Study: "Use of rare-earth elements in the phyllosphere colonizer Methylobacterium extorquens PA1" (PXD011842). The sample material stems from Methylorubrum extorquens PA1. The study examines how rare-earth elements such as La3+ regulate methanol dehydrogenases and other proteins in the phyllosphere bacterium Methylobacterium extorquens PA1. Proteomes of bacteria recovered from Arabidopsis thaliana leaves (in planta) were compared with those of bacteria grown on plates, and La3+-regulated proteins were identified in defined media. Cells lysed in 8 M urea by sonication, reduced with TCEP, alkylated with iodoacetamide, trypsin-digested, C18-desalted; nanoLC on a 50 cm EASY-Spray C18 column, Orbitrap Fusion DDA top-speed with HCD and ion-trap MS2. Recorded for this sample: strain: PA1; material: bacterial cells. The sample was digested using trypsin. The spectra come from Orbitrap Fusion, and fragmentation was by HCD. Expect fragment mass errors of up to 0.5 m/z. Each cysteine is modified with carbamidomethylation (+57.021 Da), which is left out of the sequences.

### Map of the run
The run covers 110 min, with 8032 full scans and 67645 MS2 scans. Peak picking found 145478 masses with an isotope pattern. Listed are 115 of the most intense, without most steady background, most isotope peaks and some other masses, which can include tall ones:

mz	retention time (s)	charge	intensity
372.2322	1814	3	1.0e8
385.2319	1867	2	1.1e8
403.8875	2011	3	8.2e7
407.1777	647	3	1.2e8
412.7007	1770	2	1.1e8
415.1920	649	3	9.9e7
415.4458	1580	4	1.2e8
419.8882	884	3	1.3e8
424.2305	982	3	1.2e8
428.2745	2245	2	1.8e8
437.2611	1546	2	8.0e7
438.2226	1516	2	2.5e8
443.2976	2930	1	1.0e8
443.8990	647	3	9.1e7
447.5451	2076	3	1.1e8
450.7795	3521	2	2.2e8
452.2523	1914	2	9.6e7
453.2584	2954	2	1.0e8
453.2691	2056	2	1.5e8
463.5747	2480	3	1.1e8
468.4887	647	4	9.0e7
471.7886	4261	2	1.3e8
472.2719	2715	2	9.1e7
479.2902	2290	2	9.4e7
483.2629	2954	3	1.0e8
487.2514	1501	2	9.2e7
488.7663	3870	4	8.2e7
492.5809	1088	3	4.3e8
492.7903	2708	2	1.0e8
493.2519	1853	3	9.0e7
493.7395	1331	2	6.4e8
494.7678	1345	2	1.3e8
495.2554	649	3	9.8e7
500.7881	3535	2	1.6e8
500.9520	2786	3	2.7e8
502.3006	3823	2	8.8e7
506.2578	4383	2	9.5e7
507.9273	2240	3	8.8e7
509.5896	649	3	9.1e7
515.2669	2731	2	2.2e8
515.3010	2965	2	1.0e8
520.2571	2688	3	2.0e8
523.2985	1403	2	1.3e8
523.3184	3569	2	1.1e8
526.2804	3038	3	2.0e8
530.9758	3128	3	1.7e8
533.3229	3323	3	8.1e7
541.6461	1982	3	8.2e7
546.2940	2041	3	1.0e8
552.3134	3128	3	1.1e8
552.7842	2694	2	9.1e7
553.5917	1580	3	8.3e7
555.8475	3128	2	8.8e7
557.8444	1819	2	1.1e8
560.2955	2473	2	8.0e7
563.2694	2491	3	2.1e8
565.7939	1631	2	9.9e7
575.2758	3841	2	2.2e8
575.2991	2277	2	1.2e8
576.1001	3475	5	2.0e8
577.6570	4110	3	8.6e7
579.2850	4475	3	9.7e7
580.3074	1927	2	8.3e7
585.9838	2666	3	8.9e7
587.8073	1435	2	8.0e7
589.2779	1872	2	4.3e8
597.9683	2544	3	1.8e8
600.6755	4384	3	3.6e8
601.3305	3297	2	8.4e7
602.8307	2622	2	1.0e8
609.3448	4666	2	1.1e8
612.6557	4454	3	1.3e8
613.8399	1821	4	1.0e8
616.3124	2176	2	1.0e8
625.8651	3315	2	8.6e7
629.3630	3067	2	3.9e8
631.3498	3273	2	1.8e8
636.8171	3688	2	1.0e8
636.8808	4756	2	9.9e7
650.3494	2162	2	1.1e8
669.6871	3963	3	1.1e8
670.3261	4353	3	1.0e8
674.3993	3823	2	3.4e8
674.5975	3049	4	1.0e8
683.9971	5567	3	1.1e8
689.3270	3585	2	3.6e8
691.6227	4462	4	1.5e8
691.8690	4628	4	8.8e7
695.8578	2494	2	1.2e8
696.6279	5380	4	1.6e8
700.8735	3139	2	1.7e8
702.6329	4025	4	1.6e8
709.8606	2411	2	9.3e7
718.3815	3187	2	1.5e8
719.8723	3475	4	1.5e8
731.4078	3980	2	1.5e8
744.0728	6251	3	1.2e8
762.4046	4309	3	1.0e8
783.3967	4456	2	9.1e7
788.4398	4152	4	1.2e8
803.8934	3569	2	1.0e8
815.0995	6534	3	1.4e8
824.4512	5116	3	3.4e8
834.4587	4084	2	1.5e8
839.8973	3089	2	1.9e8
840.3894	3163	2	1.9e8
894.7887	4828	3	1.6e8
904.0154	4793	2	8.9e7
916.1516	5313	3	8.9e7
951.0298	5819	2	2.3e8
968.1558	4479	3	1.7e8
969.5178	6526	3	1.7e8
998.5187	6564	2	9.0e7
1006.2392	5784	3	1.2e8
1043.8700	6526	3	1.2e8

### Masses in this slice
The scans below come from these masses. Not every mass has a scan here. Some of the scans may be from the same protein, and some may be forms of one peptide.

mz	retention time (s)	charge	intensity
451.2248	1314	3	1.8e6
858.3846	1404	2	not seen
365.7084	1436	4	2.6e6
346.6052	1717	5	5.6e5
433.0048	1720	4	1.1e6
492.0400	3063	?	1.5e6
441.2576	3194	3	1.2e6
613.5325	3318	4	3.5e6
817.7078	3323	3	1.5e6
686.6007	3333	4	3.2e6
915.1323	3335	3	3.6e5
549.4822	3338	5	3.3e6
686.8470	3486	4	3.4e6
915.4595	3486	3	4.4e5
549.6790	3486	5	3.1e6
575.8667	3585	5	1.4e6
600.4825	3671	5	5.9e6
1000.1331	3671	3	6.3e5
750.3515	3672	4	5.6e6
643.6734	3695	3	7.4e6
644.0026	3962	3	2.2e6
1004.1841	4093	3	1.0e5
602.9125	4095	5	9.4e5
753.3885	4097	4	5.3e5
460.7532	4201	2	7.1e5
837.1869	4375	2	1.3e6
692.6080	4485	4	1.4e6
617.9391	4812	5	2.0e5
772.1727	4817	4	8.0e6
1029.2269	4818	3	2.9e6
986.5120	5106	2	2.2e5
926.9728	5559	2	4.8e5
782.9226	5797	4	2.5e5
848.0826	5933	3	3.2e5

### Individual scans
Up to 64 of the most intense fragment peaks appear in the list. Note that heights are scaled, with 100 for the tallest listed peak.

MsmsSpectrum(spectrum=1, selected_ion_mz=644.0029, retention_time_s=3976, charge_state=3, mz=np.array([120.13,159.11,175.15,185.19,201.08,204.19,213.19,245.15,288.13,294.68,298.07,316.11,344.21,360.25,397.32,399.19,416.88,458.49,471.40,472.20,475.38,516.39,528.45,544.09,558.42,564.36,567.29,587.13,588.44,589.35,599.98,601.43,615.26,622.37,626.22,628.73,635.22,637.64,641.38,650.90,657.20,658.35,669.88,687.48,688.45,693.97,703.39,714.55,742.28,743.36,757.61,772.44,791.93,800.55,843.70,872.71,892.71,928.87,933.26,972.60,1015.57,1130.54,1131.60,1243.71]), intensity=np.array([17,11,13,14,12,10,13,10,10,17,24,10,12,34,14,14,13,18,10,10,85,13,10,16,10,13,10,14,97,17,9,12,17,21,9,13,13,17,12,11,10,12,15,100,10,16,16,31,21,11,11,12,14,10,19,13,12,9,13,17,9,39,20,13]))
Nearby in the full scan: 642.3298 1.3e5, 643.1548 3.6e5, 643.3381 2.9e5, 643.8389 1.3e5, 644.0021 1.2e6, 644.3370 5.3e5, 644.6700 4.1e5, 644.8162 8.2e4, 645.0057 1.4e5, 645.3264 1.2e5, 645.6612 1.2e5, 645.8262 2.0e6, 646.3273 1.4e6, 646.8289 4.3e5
Peptide matches:
1) FPAEVAVEGDDIVIN[Deamidated]GKR (confidence 0.95)
Source protein: Glyceraldehyde-3-phosphate dehydrogenase (gapA, A0A1P8QU99, Methylorubrum extorquens)
Peaks accounted for:
175.15	y1
360.25	y3
475.38	y4
588.44	y5
687.48	y6
800.55	y7
658.35	y12^2
693.97	y13^2
843.70	y16^2
245.15	b2
316.11	b3
615.26	b6
714.55	b7
1015.57	b10
1130.54	b11
1243.71	b12
622.37	b12^2
288.13	a3
120.13	Imm-F
589.35	y5 13C
688.45	y6 13C
1131.60	b11 13C

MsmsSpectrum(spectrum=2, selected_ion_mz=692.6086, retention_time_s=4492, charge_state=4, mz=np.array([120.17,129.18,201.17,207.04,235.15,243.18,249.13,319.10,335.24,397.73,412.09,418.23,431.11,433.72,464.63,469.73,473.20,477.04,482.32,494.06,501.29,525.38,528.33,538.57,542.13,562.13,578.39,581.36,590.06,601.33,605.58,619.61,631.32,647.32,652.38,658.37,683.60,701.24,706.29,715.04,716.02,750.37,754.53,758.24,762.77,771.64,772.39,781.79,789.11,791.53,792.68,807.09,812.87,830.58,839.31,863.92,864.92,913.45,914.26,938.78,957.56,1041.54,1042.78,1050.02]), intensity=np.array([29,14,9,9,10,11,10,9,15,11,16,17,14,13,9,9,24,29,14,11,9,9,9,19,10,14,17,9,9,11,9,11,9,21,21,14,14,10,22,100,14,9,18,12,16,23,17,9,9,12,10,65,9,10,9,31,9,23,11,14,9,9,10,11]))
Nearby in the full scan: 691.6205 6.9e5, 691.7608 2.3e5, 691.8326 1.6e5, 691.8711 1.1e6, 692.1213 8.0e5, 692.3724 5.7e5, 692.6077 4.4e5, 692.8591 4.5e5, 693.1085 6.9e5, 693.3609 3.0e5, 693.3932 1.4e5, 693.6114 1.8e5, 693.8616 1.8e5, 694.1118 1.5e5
Peptide matches:
1) NPAELPHRELGVDIALECTGIFTSK (confidence 0.90)
Source protein: Glyceraldehyde-3-phosphate dehydrogenase (gapA, A0A1P8QU99, Methylorubrum extorquens)
Peaks accounted for:
335.24	y3
482.32	y4
652.38	y6
913.45	y8
715.04	b13^2
771.64	b14^2
807.09	b15^2
863.92	b16^2
578.39	y10^2 or y5-NH3
120.17	Imm-F
914.26	y8 13C

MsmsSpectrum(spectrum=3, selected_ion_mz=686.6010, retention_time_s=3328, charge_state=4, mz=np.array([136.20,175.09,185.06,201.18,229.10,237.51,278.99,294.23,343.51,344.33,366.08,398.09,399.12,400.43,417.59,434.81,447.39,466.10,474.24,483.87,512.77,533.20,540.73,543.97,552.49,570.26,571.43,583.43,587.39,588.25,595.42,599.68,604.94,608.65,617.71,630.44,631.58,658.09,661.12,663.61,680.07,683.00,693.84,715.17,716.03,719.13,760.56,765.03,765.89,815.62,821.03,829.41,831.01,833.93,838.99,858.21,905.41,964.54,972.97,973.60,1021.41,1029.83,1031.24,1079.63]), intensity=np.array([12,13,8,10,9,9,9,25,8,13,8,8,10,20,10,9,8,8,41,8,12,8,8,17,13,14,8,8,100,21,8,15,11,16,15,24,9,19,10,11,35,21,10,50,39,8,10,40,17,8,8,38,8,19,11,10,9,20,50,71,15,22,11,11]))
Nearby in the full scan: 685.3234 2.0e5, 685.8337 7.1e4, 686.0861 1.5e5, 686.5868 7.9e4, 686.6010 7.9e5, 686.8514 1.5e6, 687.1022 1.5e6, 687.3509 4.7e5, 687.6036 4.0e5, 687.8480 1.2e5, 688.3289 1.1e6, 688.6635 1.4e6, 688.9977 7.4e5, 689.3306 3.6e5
Compared with scan 1, this peptide measures about 813.39 Da heavier. Recurring here: that scan's y1, y12^2 and y13^2.
Peptide matches:
1) YDSVHGRFPAEVAVEGDDIVINGKR (confidence 0.99)
Source protein: Glyceraldehyde-3-phosphate dehydrogenase (gapA, A0A1P8QU99, Methylorubrum extorquens)
Peaks accounted for:
175.09	y1
474.24	y4
587.39	y5
294.23	y5^2
400.43	y7^2
543.97	y10^2
658.09	y12^2
693.84	y13^2
760.56	y21^3
278.99	b2
366.08	b3
815.62	b7
630.44	b11^2
680.07	b12^2
765.03	b14^2
829.41	b15^2
858.21	b16^2
972.97	b18^2
570.26	y5-NH3
715.17	b13^2 or y20^3
1029.83	b19^2 or y9
588.25	y5 13C

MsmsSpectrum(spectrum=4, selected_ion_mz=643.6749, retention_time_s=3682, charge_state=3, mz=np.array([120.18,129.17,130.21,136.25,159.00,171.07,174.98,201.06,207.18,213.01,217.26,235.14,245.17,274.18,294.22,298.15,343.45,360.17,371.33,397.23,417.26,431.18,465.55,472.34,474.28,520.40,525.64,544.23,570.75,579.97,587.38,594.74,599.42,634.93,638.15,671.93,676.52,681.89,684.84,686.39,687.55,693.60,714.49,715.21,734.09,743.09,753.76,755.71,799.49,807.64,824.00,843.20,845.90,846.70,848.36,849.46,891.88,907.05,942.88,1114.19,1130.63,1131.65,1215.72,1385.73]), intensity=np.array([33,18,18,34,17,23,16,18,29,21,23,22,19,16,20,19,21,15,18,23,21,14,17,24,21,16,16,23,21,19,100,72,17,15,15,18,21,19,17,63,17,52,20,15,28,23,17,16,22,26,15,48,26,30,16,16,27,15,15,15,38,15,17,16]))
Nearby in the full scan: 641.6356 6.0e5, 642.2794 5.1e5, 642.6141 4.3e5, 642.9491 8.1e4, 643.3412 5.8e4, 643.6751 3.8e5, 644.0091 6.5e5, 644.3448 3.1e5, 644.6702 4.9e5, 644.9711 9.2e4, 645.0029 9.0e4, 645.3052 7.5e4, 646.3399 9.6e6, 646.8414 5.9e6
Against scan 1, the neutral mass is about 0.98 Da lighter. The peaks in common include scan 1's b2, b7, b11, y1, y3, y13^2 and y16^2.
Peptide matches:
1) FPAEVAVEGDDIVINGKR (confidence 0.99)
Source protein: Glyceraldehyde-3-phosphate dehydrogenase (gapA, A0A1P8QU99, Methylorubrum extorquens)
Peaks accounted for:
174.98	y1
360.17	y3
474.28	y4
587.38	y5
294.22	y5^2
686.39	y6
799.49	y7
1215.72	y11
1385.73	y13
693.60	y13^2
743.09	y14^2
807.64	y15^2
843.20	y16^2
594.74	y17^3
245.17	b2
544.23	b5
714.49	b7
1130.63	b11
671.93	b13^2
599.42	y11-H2O^2
298.15	b3-H2O
120.18	Imm-F
687.55	y6 13C
1131.65	b11 13C

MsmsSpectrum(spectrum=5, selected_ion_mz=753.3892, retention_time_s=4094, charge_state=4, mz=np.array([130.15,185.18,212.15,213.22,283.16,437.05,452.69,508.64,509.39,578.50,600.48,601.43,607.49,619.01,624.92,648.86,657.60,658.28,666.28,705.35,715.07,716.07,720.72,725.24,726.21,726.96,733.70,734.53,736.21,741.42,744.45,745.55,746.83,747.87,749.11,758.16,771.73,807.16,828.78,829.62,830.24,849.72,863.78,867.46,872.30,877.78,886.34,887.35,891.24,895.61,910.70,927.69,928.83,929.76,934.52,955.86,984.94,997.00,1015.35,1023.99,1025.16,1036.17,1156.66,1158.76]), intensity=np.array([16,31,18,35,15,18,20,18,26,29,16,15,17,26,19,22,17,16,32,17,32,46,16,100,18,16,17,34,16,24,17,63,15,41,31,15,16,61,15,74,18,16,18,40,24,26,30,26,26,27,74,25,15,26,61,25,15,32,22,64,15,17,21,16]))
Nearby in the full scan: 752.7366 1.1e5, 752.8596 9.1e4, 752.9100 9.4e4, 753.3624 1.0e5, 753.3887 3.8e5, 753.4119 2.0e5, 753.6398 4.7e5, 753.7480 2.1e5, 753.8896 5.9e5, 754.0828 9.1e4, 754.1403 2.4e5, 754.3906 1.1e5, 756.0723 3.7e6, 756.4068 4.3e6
Relative to scan 2, this peptide measures about 243.12 Da heavier. The peaks in common include scan 2's b13^2, b14^2, b15^2 and b16^2. Moved by the same mass: scan 2's y3 to 578.50 (y5 here), y6 to 895.61 (y8 here), y8 to 1156.66 (y10 here).
Peptide matches:
1) NPAELPHRELGVDIALECTGIFTSKDK (confidence 0.99)
Source protein: Glyceraldehyde-3-phosphate dehydrogenase (gapA, A0A1P8QU99, Methylorubrum extorquens)
Peaks accounted for:
578.50	y5
895.61	y8
1156.66	y10
849.72	y15^2
927.69	y17^2
829.62	y22^3
867.46	y23^3
212.15	b2
283.16	b3
657.60	b12^2
715.07	b13^2
771.73	b14^2
807.16	b15^2
863.78	b16^2
955.86	b26^3
130.15	y1-NH3
741.42	b7-H2O
725.24	b20^3 or y6

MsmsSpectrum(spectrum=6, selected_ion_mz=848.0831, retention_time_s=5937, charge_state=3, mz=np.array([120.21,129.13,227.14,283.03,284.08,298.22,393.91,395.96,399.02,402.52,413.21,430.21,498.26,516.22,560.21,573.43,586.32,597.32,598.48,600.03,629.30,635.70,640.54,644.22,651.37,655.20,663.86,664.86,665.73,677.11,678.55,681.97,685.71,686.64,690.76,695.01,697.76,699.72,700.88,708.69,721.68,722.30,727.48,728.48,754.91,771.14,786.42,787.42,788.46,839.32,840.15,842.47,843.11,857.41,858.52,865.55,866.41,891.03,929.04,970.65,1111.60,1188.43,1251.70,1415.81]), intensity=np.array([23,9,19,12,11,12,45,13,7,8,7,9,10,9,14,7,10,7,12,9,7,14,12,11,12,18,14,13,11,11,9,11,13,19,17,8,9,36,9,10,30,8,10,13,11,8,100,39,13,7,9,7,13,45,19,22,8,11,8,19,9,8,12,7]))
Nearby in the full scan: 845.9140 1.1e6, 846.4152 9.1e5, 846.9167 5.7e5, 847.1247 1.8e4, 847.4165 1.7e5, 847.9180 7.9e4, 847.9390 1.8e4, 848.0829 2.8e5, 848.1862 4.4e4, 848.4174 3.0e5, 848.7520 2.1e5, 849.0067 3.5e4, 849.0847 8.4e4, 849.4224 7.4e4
Peptide matches: no reliable match

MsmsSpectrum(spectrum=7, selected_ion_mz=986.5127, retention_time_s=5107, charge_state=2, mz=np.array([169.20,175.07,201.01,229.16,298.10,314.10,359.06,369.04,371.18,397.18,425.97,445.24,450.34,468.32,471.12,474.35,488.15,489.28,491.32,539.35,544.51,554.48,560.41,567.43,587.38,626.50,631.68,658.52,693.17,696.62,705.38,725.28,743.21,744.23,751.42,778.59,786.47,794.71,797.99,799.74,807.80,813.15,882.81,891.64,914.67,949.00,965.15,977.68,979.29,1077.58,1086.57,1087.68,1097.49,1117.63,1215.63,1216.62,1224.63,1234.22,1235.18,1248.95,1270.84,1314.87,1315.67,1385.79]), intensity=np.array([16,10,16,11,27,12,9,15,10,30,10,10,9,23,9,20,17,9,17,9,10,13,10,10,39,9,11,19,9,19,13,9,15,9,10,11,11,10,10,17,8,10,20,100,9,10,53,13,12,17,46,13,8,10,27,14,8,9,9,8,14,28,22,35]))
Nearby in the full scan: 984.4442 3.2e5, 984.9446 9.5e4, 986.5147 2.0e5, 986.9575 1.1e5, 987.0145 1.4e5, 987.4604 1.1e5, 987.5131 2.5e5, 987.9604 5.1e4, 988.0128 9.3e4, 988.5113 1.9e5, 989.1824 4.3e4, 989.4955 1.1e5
Relative to scan 4, this peptide measures about 43.01 Da heavier. Shared peaks include that scan's y1, y4, y7, y11, y13 and y14^2.
Peptide matches:
1) [Carbamyl]-FPAEVAVEGDDIVINGKR (confidence 0.90)
Source protein: Glyceraldehyde-3-phosphate dehydrogenase (gapA, A0A1P8QU99, Methylorubrum extorquens)
Peaks accounted for:
175.07	y1
474.35	y4
799.74	y7
914.67	y8
1086.57	y10
1215.63	y11
1314.87	y12
1385.79	y13
743.21	y14^2
891.64	y17^2
359.06	b3
488.15	b4
658.52	b6
587.38	y5 or b5
977.68	p-H2O^2
1087.68	y10 13C
1216.62	y11 13C
1315.67	y12 13C

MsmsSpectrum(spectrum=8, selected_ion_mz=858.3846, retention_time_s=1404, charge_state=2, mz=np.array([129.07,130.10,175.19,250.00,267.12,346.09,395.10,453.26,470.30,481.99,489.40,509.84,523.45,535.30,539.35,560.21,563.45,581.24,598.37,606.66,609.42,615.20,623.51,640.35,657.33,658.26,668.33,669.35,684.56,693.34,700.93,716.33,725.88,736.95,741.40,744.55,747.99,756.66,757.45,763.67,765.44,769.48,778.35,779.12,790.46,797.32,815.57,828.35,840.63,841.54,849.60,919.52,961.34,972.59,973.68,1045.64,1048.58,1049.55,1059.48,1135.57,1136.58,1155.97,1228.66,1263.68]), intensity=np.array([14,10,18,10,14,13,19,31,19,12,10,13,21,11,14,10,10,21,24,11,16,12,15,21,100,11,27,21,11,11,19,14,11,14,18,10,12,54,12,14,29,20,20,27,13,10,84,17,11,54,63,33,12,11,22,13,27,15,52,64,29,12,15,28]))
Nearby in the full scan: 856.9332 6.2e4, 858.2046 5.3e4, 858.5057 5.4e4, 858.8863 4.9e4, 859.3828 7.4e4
Peptide matches:
1) ADEHQSEYVPANAER (confidence 0.99)
Source protein: Aminopeptidase (TK0001_0833, A0A2N9AJ98, Methylorubrum extorquens)
Peaks accounted for:
175.19	y1
489.40	y4
560.21	y5
657.33	y6
919.52	y8
1048.58	y9
1135.57	y10
1263.68	y11
700.93	y12^2
765.44	y13^2
453.26	b4
581.24	b5
668.33	b6
797.32	b7
1059.48	b9
640.35	a6 or y6-NH3
756.66	y7 or y13-H2O^2
849.60	p-H2O^2
658.26	y6 13C
1049.55	y9 13C
1136.58	y10 13C

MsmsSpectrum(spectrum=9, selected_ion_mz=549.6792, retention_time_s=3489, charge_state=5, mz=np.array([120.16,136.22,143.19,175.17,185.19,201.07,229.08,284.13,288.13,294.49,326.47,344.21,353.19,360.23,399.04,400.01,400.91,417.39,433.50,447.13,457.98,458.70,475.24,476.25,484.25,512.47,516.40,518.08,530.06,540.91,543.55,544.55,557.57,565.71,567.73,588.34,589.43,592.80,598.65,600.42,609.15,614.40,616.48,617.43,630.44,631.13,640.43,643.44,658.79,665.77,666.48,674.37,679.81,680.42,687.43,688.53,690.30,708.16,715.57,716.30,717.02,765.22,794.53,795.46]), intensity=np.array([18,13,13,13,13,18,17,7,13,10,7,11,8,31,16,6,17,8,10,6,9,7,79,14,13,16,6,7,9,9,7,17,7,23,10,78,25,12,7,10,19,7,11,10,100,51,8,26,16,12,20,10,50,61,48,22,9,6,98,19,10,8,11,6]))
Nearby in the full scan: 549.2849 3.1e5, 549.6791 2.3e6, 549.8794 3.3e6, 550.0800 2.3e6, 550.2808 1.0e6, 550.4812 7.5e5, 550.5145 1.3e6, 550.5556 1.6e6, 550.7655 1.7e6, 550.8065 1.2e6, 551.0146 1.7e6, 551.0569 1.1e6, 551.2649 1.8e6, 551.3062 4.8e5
Compared with scan 3, the neutral mass is about 0.98 Da heavier. Shared peaks include that scan's b11^2, b12^2, y1 and y7^2.
Peptide matches:
1) YDSVHGRFPAEVAVEGDDIVIN[Deamidated]GKR (confidence 0.98)
Source protein: Glyceraldehyde-3-phosphate dehydrogenase (gapA, A0A1P8QU99, Methylorubrum extorquens)
Peaks accounted for:
175.17	y1
360.23	y3
475.24	y4
588.34	y5
687.43	y6
344.21	y6^2
400.91	y7^2
658.79	y12^2
630.44	b11^2
679.81	b12^2
715.57	b13^2
447.13	b4-H2O
120.16	Imm-F
476.25	y4 13C
589.43	y5 13C
688.53	y6 13C

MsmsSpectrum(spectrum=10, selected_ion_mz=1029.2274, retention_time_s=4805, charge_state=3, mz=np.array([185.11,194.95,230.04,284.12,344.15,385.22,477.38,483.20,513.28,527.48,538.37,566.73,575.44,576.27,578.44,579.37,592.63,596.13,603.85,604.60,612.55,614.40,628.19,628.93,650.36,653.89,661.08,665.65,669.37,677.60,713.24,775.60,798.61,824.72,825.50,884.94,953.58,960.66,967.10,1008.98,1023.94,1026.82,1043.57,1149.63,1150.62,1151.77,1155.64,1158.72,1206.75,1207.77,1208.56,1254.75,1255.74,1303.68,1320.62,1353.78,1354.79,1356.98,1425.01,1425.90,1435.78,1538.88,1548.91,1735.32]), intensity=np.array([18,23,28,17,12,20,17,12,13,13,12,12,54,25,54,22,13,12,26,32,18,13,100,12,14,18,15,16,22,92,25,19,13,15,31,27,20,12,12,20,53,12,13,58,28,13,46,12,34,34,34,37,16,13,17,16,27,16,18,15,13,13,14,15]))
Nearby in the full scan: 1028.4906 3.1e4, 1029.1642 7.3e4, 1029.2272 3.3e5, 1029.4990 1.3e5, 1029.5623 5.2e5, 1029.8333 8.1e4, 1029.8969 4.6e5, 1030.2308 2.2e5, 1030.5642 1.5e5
Peptide matches:
1) AIVEAGRTDIEVVAINDLGPVETNAHLLR (confidence 0.99)
Source protein: Glyceraldehyde-3-phosphate dehydrogenase (gapA, A0A1P8QU99, Methylorubrum extorquens)
Peaks accounted for:
538.37	y4
953.58	y8
477.38	y8^2
1149.63	y10
575.44	y10^2
1206.75	y11
603.85	y11^2
1548.91	y14
185.11	b2
284.12	b3
798.61	b8
1155.64	b11
1254.75	b12
628.19	b12^2
1353.78	b13
677.60	b13^2
713.24	b14^2
578.44	b11^2 or y16^3
1150.62	y10 13C
1255.74	b12 13C

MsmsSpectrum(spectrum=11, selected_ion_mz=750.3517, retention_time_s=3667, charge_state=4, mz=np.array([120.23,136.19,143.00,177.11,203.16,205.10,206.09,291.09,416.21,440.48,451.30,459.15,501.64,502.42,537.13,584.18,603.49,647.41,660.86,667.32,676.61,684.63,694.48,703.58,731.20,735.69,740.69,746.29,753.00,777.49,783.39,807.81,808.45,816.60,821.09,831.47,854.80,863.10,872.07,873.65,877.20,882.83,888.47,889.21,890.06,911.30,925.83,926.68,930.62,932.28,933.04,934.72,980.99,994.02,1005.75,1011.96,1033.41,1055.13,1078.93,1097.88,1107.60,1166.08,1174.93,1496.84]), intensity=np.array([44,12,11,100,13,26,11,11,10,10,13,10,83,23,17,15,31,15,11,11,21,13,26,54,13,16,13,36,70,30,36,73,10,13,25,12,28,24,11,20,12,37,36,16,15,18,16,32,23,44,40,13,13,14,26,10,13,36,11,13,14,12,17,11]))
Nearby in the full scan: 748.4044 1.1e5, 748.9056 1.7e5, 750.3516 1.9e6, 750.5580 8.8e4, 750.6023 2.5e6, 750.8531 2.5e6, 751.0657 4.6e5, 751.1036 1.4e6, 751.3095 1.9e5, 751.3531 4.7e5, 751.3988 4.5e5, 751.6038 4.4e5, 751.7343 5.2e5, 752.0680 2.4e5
Peptide matches:
1) GFMTTIHSYTNDQPSLDQMHKDLYR (confidence 0.99)
Source protein: Glyceraldehyde-3-phosphate dehydrogenase (gapA, A0A1P8QU99, Methylorubrum extorquens)
Peaks accounted for:
451.30	y3
694.48	y5
831.47	y6
416.21	y6^2
603.49	y9^2
703.58	y11^2
501.64	y12^3
873.65	y14^2
930.62	y15^2
980.99	y16^2
1174.93	y19^2
783.39	y19^3
854.80	y21^3
932.28	y23^3
205.10	b2
684.63	b12^2
1496.84	b13
177.11	a2
888.47	y22^3 or b16-H2O^2
120.23	Imm-F
136.19	Imm-Y

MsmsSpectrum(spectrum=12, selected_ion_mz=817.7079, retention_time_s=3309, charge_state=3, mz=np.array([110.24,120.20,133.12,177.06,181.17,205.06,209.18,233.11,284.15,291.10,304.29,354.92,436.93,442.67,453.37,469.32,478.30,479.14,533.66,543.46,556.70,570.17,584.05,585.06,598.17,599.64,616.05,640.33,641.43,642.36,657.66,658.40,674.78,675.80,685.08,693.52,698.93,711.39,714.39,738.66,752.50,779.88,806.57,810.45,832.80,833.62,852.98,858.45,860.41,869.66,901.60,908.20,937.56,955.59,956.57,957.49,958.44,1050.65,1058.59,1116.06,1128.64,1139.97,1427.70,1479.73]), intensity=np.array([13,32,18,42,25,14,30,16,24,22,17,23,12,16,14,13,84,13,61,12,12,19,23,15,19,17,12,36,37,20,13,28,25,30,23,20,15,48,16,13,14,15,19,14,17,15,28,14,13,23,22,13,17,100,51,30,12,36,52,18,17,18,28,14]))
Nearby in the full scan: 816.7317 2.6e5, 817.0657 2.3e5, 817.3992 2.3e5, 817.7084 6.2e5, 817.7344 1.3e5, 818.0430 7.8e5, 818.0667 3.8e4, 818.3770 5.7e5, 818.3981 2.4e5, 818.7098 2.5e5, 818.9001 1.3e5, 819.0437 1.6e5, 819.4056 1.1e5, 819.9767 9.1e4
Relative to scan 11, this peptide measures about 547.28 Da lighter. The peaks in common include that scan's b2 and b12^2. Shifted by that mass: scan 11's y6 to 284.15 (y2 here).
Peptide matches:
1) GFMTTIHSYTNDQPSLDQMHK (confidence 0.99)
Source protein: Glyceraldehyde-3-phosphate dehydrogenase (gapA, A0A1P8QU99, Methylorubrum extorquens)
Peaks accounted for:
284.15	y2
543.46	y4
658.40	y5
858.45	y7
955.59	y8
478.30	y8^2
832.80	y14^2
1058.59	y18^2
205.06	b2
570.17	b10^2
685.08	b12^2
640.33	y5-H2O
641.43	y5-NH3
937.56	y8-H2O
177.06	a2
110.24	Imm-H
120.20	Imm-F
642.36	y5-NH3 13C
956.57	y8 13C

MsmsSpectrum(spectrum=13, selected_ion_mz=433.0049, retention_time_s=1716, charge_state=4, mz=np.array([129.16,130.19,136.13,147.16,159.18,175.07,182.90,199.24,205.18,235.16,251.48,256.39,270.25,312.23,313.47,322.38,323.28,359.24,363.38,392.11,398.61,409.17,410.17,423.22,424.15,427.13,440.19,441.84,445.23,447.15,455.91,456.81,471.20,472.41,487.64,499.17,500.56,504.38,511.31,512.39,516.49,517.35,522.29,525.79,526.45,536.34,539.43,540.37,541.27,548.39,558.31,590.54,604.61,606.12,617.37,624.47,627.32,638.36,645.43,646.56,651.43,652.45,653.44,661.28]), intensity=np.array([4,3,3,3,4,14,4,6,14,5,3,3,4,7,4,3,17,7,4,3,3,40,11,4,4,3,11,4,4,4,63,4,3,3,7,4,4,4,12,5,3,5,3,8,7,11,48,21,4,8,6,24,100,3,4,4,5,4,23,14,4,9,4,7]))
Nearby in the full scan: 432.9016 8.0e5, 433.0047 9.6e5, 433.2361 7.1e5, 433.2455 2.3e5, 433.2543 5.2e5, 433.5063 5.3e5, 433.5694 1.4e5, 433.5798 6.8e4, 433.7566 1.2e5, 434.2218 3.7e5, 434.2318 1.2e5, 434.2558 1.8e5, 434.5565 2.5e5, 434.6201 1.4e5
Peptide matches:
1) IRVTAVRNPAELPHR (confidence 0.98)
Source protein: Glyceraldehyde-3-phosphate dehydrogenase (gapA, A0A1P8QU99, Methylorubrum extorquens)
Peaks accounted for:
175.07	y1
312.23	y2
409.17	y3
205.18	y3^2
522.29	y4
651.43	y5
539.43	y14^3
270.25	b2
455.91	b8^2
604.61	b11^2
536.34	y9-H2O^2

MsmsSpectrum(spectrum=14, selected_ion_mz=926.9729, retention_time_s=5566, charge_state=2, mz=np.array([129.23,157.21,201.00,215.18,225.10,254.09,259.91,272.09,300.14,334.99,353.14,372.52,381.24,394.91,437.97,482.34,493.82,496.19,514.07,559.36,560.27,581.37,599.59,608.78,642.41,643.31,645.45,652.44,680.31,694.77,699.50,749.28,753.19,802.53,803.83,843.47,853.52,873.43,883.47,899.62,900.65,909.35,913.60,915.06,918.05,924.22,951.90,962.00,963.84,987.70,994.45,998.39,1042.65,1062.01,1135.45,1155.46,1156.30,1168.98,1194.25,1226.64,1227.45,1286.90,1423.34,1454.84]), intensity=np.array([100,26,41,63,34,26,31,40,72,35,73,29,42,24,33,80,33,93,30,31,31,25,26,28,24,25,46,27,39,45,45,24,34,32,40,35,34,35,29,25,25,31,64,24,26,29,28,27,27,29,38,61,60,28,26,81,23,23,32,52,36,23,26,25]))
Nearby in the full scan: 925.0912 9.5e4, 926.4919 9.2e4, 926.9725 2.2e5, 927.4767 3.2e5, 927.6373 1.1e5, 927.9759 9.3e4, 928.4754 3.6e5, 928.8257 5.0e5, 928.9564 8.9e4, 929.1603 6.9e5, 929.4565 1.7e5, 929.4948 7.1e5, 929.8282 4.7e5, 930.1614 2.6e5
Against scan 2, this peptide measures about 914.47 Da lighter. Recurring here: scan 2's y3, y4, y6 and y8.
Peptide matches:
1) ELGVDIALECTGIFTSK (confidence 0.99)
Source protein: Glyceraldehyde-3-phosphate dehydrogenase (gapA, A0A1P8QU99, Methylorubrum extorquens)
Peaks accounted for:
334.99	y3
482.34	y4
652.44	y6
913.60	y8
1042.65	y9
1155.46	y10
1226.64	y11
1454.84	y13
300.14	b3
514.07	b5
129.23	y1-H2O
225.10	b2-H2O
381.24	b4-H2O
496.19	b5-H2O
680.31	b7-H2O
215.18	a2
272.09	a3
918.05	p-H2O^2
1156.30	y10 13C
1227.45	y11 13C

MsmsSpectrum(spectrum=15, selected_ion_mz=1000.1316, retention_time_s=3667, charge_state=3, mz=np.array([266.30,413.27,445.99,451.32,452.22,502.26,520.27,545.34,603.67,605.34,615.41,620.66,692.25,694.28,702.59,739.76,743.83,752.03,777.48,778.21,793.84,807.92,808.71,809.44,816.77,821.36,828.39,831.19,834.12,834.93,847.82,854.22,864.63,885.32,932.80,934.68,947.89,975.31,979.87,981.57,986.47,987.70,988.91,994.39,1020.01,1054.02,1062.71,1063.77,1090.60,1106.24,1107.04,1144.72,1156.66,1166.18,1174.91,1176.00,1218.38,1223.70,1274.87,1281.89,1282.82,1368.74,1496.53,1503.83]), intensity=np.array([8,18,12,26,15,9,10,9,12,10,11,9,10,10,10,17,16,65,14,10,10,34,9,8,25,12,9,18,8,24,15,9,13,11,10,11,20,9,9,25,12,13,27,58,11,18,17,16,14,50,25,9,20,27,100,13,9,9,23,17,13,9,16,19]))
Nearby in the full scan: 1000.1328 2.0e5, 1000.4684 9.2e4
Same neutral mass as scan 11, in a different charge state and at about the same time. Recurring here: scan 11's b13, y3, y5, y6 and y19^2.
Peptide matches:
1) GFMTTIHSYTNDQPSLDQMHKDLYR (confidence 0.90)
Source protein: Glyceraldehyde-3-phosphate dehydrogenase (gapA, A0A1P8QU99, Methylorubrum extorquens)
Peaks accounted for:
451.32	y3
694.28	y5
831.19	y6
1090.60	y8
752.03	y12^2
620.66	y15^3
1062.71	y17^2
1106.24	y18^2
1174.91	y19^2
1281.89	y21^2
1496.53	b13
1274.87	b22^2
739.76	b13-H2O^2
994.39	p-H2O^3

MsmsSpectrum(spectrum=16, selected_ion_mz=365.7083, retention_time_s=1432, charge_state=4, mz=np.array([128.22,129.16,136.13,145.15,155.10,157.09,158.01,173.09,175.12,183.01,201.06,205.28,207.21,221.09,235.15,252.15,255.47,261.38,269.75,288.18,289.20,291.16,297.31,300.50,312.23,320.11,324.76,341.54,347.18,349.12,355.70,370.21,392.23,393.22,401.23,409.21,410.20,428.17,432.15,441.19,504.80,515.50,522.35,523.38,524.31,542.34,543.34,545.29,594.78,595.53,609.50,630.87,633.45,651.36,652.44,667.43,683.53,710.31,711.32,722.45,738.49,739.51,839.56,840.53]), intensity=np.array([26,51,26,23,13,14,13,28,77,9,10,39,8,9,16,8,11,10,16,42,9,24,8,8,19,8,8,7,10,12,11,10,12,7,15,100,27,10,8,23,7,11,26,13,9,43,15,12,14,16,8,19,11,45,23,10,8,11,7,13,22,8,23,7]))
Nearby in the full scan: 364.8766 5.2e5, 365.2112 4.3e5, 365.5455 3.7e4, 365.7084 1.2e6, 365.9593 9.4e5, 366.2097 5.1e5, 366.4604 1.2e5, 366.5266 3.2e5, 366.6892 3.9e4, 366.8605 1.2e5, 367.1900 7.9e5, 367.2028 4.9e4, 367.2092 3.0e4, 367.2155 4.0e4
Relative to scan 13, this peptide measures about 269.19 Da lighter. Shared peaks include scan 13's y1, y2, y3, y3^2, y4 and y5.
Peptide matches:
1) VTAVRNPAELPHR (confidence 0.99)
Source protein: Glyceraldehyde-3-phosphate dehydrogenase (gapA, A0A1P8QU99, Methylorubrum extorquens)
Peaks accounted for:
175.12	y1
312.23	y2
409.21	y3
205.28	y3^2
522.35	y4
651.36	y5
722.45	y6
545.29	y9^2
594.78	y10^2
201.06	b2
738.49	b7
370.21	b7^2
392.23	y3-NH3
173.09	a2
157.09	y1-H2O or y2^2
652.44	y5 13C
739.51	b7 13C

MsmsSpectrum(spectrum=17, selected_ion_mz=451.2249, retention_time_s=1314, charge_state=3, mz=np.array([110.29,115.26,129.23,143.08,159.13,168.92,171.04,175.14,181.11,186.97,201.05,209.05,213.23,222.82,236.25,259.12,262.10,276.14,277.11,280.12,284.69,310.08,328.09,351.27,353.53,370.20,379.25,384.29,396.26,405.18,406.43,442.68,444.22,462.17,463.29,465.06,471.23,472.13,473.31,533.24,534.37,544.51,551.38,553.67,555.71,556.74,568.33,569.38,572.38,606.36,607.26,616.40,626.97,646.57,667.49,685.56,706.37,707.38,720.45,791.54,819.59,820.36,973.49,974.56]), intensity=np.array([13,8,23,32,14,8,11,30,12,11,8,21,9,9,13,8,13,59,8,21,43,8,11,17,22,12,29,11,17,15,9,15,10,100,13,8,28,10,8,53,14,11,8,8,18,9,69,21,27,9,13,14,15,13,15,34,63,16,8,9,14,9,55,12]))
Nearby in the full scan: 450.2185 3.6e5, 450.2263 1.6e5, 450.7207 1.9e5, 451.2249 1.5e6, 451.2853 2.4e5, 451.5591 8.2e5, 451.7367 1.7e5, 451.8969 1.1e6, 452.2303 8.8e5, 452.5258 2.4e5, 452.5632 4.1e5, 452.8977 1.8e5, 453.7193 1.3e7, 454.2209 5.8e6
Peptide matches:
1) VAAHPDDLAGETR (confidence 0.99)
Source protein: Aminopeptidase (TK0001_0833, A0A2N9AJ98, Methylorubrum extorquens)
Peaks accounted for:
175.14	y1
276.14	y2
405.18	y3
462.17	y4
533.24	y5
973.49	y9
555.71	y10^2
626.97	y12^2
171.04	b2
379.25	b4
706.37	b7
259.12	y2-NH3
444.22	y4-H2O
143.08	a2
351.27	a4
463.29	y4 13C
534.37	y5 13C
707.38	b7 13C
974.56	y9 13C

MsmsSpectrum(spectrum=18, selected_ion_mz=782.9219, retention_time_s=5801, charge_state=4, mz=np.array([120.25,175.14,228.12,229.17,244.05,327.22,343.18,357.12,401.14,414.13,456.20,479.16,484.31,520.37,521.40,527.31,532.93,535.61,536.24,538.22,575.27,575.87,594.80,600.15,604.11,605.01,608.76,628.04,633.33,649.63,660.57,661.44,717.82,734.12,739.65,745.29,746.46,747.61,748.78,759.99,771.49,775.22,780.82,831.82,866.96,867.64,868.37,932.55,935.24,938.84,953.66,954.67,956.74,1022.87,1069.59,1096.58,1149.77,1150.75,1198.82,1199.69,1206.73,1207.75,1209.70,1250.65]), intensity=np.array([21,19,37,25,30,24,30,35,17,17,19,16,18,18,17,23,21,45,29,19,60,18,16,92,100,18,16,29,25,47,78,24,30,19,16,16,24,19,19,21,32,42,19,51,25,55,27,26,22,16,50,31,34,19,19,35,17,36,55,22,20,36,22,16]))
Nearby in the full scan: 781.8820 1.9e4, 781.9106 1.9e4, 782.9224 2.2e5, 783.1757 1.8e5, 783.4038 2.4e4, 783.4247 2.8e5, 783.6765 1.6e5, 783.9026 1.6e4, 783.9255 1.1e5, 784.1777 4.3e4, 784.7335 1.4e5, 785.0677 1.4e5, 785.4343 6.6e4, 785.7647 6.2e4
Compared with scan 10, this peptide measures about 43.00 Da heavier. Recurring here: scan 10's y8, y10, y11 and y11^2. Shifted by that mass, divided by the ion's charge: that scan's b2 to 228.12, b3 to 327.22, b11 to 1198.82, b12^2 to 649.63.
Peptide matches:
1) [Carbamyl]-AIVEAGRTDIEVVAINDLGPVETNAHLLR (confidence 0.80)
Source protein: Glyceraldehyde-3-phosphate dehydrogenase (gapA, A0A1P8QU99, Methylorubrum extorquens), if the peptide is right
Peaks accounted for:
175.14	y1
953.66	y8
1149.77	y10
1206.73	y11
604.11	y11^2
660.57	y12^2
775.22	y14^2
831.82	y15^2
866.96	y16^2
868.37	y24^3
935.24	y26^3
228.12	b2
327.22	b3
456.20	b4
956.74	b9
479.16	b9^2
1069.59	b10
535.61	b10^2
1198.82	b11
600.15	b11^2
649.63	b12^2
954.67	y8 13C
1199.69	b11 13C

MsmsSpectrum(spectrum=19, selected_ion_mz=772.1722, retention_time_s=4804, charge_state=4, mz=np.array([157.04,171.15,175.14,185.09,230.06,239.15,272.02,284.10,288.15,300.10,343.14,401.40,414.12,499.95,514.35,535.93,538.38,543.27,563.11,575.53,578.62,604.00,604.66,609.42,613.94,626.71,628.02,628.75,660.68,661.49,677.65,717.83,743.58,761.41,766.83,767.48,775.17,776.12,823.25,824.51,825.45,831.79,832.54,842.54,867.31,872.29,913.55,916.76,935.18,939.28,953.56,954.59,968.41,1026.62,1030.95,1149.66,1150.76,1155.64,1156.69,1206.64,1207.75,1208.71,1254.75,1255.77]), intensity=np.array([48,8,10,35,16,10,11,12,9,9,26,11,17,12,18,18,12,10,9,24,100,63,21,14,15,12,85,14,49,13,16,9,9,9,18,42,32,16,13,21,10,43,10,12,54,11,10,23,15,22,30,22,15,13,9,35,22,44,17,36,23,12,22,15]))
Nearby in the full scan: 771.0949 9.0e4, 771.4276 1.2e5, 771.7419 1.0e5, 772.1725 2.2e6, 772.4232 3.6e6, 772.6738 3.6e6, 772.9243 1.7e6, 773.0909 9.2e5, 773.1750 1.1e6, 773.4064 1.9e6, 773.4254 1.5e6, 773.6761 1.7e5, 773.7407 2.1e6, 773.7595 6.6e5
The same neutral mass as scan 10, at another charge and at about the same time. Shared peaks include that scan's b12^2, b13^2, y4, y8, y10, y10^2, y11 and y11^2.
Peptide matches:
1) AIVEAGRTDIEVVAINDLGPVETNAHLLR (confidence 0.99)
Source protein: Glyceraldehyde-3-phosphate dehydrogenase (gapA, A0A1P8QU99, Methylorubrum extorquens)
Peaks accounted for:
175.14	y1
288.15	y2
401.40	y3
538.38	y4
609.42	y5
824.51	y7
953.56	y8
1149.66	y10
575.53	y10^2
1206.64	y11
604.00	y11^2
660.68	y12^2
775.17	y14^2
831.79	y15^2
867.31	y16^2
916.76	y17^2
935.18	y26^3
185.09	b2
284.10	b3
913.55	b9
1026.62	b10
1155.64	b11
1254.75	b12
628.02	b12^2
677.65	b13^2
157.04	a2 or y1-H2O
578.62	y16^3 or b11^2
825.45	y7 13C
954.59	y8 13C
1150.76	y10 13C
1156.69	b11 13C
1207.75	y11 13C
1255.77	b12 13C

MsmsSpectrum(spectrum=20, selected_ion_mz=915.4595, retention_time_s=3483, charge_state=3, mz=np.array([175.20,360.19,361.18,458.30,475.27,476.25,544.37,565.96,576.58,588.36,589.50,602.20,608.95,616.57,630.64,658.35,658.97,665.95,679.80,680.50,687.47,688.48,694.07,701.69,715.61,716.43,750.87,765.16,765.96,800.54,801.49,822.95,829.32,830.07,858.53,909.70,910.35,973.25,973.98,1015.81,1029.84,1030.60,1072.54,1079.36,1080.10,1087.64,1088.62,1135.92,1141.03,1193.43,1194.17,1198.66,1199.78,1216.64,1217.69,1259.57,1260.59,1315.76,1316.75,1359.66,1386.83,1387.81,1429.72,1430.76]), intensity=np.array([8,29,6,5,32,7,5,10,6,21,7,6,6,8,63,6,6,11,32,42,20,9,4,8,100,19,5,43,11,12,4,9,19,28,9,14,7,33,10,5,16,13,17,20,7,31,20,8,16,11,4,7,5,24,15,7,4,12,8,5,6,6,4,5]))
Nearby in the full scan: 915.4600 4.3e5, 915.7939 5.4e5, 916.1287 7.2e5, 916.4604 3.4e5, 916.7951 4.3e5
The same neutral mass as scan 9, at another charge and at about the same time. Shared peaks include that scan's b12^2, b13^2, y1, y3, y4, y5, y6 and y12^2.
Peptide matches:
1) YDSVHGRFPAEVAVEGDDIVIN[Deamidated]GKR (confidence 0.98)
Source protein: Glyceraldehyde-3-phosphate dehydrogenase (gapA, A0A1P8QU99, Methylorubrum extorquens)
Peaks accounted for:
175.20	y1
360.19	y3
475.27	y4
588.36	y5
687.47	y6
800.54	y7
1030.60	y9
1087.64	y10
544.37	y10^2
1216.64	y11
608.95	y11^2
1315.76	y12
658.35	y12^2
1386.83	y13
694.07	y13^2
1072.54	y20^2
1141.03	y21^2
822.95	y23^3
602.20	b5
565.96	b10^2
1259.57	b11
630.64	b11^2
679.80	b12^2
1429.72	b13
715.61	b13^2
765.16	b14^2
829.32	b15^2
973.25	b18^2
1029.84	b19^2
1079.36	b20^2
1135.92	b21^2
1193.43	b22^2
1198.66	y11-H2O
909.70	p-H2O^3
361.18	y3 13C
476.25	y4 13C
589.50	y5 13C
688.48	y6 13C
801.49	y7 13C
1088.62	y10 13C
1199.78	y11-H2O 13C
1217.69	y11 13C
1260.59	b11 13C
1316.75	y12 13C
1387.81	y13 13C

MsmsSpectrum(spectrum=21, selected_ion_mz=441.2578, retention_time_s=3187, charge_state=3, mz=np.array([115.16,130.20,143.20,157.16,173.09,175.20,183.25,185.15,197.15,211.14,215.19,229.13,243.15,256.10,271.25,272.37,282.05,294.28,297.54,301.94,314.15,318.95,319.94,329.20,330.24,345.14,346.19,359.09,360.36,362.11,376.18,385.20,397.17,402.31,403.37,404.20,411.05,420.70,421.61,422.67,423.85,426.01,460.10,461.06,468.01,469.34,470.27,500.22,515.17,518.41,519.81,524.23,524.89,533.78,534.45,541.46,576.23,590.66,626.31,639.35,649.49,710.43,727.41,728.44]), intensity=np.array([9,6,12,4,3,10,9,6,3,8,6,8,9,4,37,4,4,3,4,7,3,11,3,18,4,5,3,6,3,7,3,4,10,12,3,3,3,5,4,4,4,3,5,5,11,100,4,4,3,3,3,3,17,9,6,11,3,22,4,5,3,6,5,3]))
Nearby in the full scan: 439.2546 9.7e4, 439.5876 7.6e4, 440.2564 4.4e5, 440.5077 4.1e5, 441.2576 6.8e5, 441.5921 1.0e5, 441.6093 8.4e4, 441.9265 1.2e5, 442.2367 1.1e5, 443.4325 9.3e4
Peptide matches:
1) AALEPLADLRPR (confidence 0.99)
Source protein: Aminopeptidase (TK0001_0833, A0A2N9AJ98, Methylorubrum extorquens)
Peaks accounted for:
175.20	y1
541.46	y4
271.25	y4^2
727.41	y6
469.34	y8^2
533.78	y9^2
590.66	y10^2
143.20	b2
256.10	b3
385.20	b4
524.89	y9-H2O^2
115.16	a2
728.44	y6 13C

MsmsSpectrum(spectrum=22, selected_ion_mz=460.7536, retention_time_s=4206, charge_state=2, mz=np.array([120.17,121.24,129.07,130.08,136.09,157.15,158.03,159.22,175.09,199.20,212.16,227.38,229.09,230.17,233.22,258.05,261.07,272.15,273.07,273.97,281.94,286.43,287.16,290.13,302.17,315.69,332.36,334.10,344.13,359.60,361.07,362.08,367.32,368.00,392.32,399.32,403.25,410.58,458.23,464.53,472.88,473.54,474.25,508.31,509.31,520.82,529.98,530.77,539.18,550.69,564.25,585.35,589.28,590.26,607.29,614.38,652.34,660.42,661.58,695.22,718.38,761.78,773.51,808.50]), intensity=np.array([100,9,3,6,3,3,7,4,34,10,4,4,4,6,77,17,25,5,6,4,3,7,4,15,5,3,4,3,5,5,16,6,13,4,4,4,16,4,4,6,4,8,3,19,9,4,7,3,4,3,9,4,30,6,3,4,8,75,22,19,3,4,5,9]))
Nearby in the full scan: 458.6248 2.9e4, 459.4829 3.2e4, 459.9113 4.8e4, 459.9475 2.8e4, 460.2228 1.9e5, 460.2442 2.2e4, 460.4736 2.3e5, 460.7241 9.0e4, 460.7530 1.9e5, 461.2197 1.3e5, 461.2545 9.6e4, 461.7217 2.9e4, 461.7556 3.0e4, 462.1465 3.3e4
Peptide matches:
1) FLAWLDR (confidence 0.95)
Source protein: Aminopeptidase (TK0001_0833, A0A2N9AJ98, Methylorubrum extorquens)
Peaks accounted for:
175.09	y1
290.13	y2
403.25	y3
589.28	y4
660.42	y5
261.07	b2
157.15	y1-H2O
158.03	y1-NH3
272.15	y2-H2O
273.07	y2-NH3
233.22	a2
718.38	a6
590.26	y4 13C
661.58	y5 13C

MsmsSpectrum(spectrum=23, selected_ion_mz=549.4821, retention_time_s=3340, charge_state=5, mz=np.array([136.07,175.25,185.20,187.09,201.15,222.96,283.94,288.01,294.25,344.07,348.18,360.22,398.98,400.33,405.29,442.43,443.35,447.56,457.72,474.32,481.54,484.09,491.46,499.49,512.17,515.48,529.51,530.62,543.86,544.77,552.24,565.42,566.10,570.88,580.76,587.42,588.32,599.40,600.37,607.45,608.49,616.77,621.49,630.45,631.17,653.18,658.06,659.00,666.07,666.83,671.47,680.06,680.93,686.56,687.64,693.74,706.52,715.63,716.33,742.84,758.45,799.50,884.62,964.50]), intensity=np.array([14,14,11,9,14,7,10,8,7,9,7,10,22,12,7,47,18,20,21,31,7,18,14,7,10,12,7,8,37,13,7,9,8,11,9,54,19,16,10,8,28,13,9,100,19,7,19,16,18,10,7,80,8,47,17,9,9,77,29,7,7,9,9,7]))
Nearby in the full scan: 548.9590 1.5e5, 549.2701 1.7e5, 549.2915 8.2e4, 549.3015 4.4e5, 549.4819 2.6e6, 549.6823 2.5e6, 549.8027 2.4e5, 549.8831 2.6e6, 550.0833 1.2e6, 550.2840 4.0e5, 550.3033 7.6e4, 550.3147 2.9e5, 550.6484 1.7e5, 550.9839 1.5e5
Same neutral mass as scan 3, at another charge and at about the same time. The peaks in common include that scan's y1, y4, y5, y5^2, y7^2, y10^2, y12^2 and y13^2.
Peptide matches:
1) YDSVHGRFPAEVAVEGDDIVINGKR (confidence 0.99)
Source protein: Glyceraldehyde-3-phosphate dehydrogenase (gapA, A0A1P8QU99, Methylorubrum extorquens)
Peaks accounted for:
175.25	y1
360.22	y3
474.32	y4
587.42	y5
294.25	y5^2
686.56	y6
799.50	y7
400.33	y7^2
515.48	y9^2
543.86	y10^2
608.49	y11^2
658.06	y12^2
693.74	y13^2
742.84	y14^2
530.62	b9^2
566.10	b10^2
630.45	b11^2
680.06	b12^2
715.63	b13^2
348.18	b3-H2O
706.52	b13-H2O^2
136.07	Imm-Y
588.32	y5 13C
687.64	y6 13C

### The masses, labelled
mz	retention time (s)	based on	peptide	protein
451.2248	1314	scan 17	VAAHPDDLAGETR	Aminopeptidase (A0A2N9AJ98)
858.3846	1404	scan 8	ADEHQSEYVPANAER	Aminopeptidase (A0A2N9AJ98)
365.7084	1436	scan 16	VTAVRNPAELPHR	gapA
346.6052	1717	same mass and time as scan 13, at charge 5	IRVTAVRNPAELPHR	gapA
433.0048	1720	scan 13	IRVTAVRNPAELPHR	gapA
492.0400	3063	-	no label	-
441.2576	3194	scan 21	AALEPLADLRPR	Aminopeptidase (A0A2N9AJ98)
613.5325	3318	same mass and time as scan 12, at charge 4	GFMTTIHSYTNDQPSLDQMHK	gapA
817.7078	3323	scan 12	GFMTTIHSYTNDQPSLDQMHK	gapA
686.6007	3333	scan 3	YDSVHGRFPAEVAVEGDDIVINGKR	gapA
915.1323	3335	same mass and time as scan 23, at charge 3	YDSVHGRFPAEVAVEGDDIVINGKR	gapA
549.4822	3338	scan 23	YDSVHGRFPAEVAVEGDDIVINGKR	gapA
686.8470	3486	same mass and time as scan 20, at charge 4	YDSVHGRFPAEVAVEGDDIVIN[Deamidated]GKR	gapA
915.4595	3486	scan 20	YDSVHGRFPAEVAVEGDDIVIN[Deamidated]GKR	gapA
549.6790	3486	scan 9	YDSVHGRFPAEVAVEGDDIVIN[Deamidated]GKR	gapA
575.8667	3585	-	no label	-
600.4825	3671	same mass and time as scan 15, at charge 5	GFMTTIHSYTNDQPSLDQMHKDLYR	gapA
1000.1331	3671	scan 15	GFMTTIHSYTNDQPSLDQMHKDLYR	gapA
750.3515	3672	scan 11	GFMTTIHSYTNDQPSLDQMHKDLYR	gapA
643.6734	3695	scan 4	FPAEVAVEGDDIVINGKR	gapA
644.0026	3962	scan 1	FPAEVAVEGDDIVIN[Deamidated]GKR	gapA
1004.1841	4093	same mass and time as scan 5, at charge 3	NPAELPHRELGVDIALECTGIFTSKDK	gapA
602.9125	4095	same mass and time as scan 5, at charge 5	NPAELPHRELGVDIALECTGIFTSKDK	gapA
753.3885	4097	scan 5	NPAELPHRELGVDIALECTGIFTSKDK	gapA
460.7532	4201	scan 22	FLAWLDR	Aminopeptidase (A0A2N9AJ98)
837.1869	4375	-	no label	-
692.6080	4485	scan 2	NPAELPHRELGVDIALECTGIFTSK	gapA
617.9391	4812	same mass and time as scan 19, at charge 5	AIVEAGRTDIEVVAINDLGPVETNAHLLR	gapA
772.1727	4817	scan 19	AIVEAGRTDIEVVAINDLGPVETNAHLLR	gapA
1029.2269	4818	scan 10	AIVEAGRTDIEVVAINDLGPVETNAHLLR	gapA
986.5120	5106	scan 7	[Carbamyl]-FPAEVAVEGDDIVINGKR	gapA
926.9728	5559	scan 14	ELGVDIALECTGIFTSK	gapA
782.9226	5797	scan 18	[Carbamyl]-AIVEAGRTDIEVVAINDLGPVETNAHLLR (uncertain)	gapA, if the peptide is right
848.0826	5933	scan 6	no label	-

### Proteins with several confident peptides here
- Scans 1, 2, 3, 4, 5, 7, 9, 10, 11, 12, 13, 14, 15, 16, 19, 20 and 23: 10 peptides of Glyceraldehyde-3-phosphate dehydrogenase (gapA, A0A1P8QU99, Methylorubrum extorquens). These scans cover residues 20-107 and 174-198 of its 335 residues. Scan 18 may belong here too.
- Scans 8, 17, 21 and 22: 4 peptides of Aminopeptidase (TK0001_0833, A0A2N9AJ98, Methylorubrum extorquens). These scans cover residues 43-57, 172-184, 255-266 and 341-347 of its 612 residues.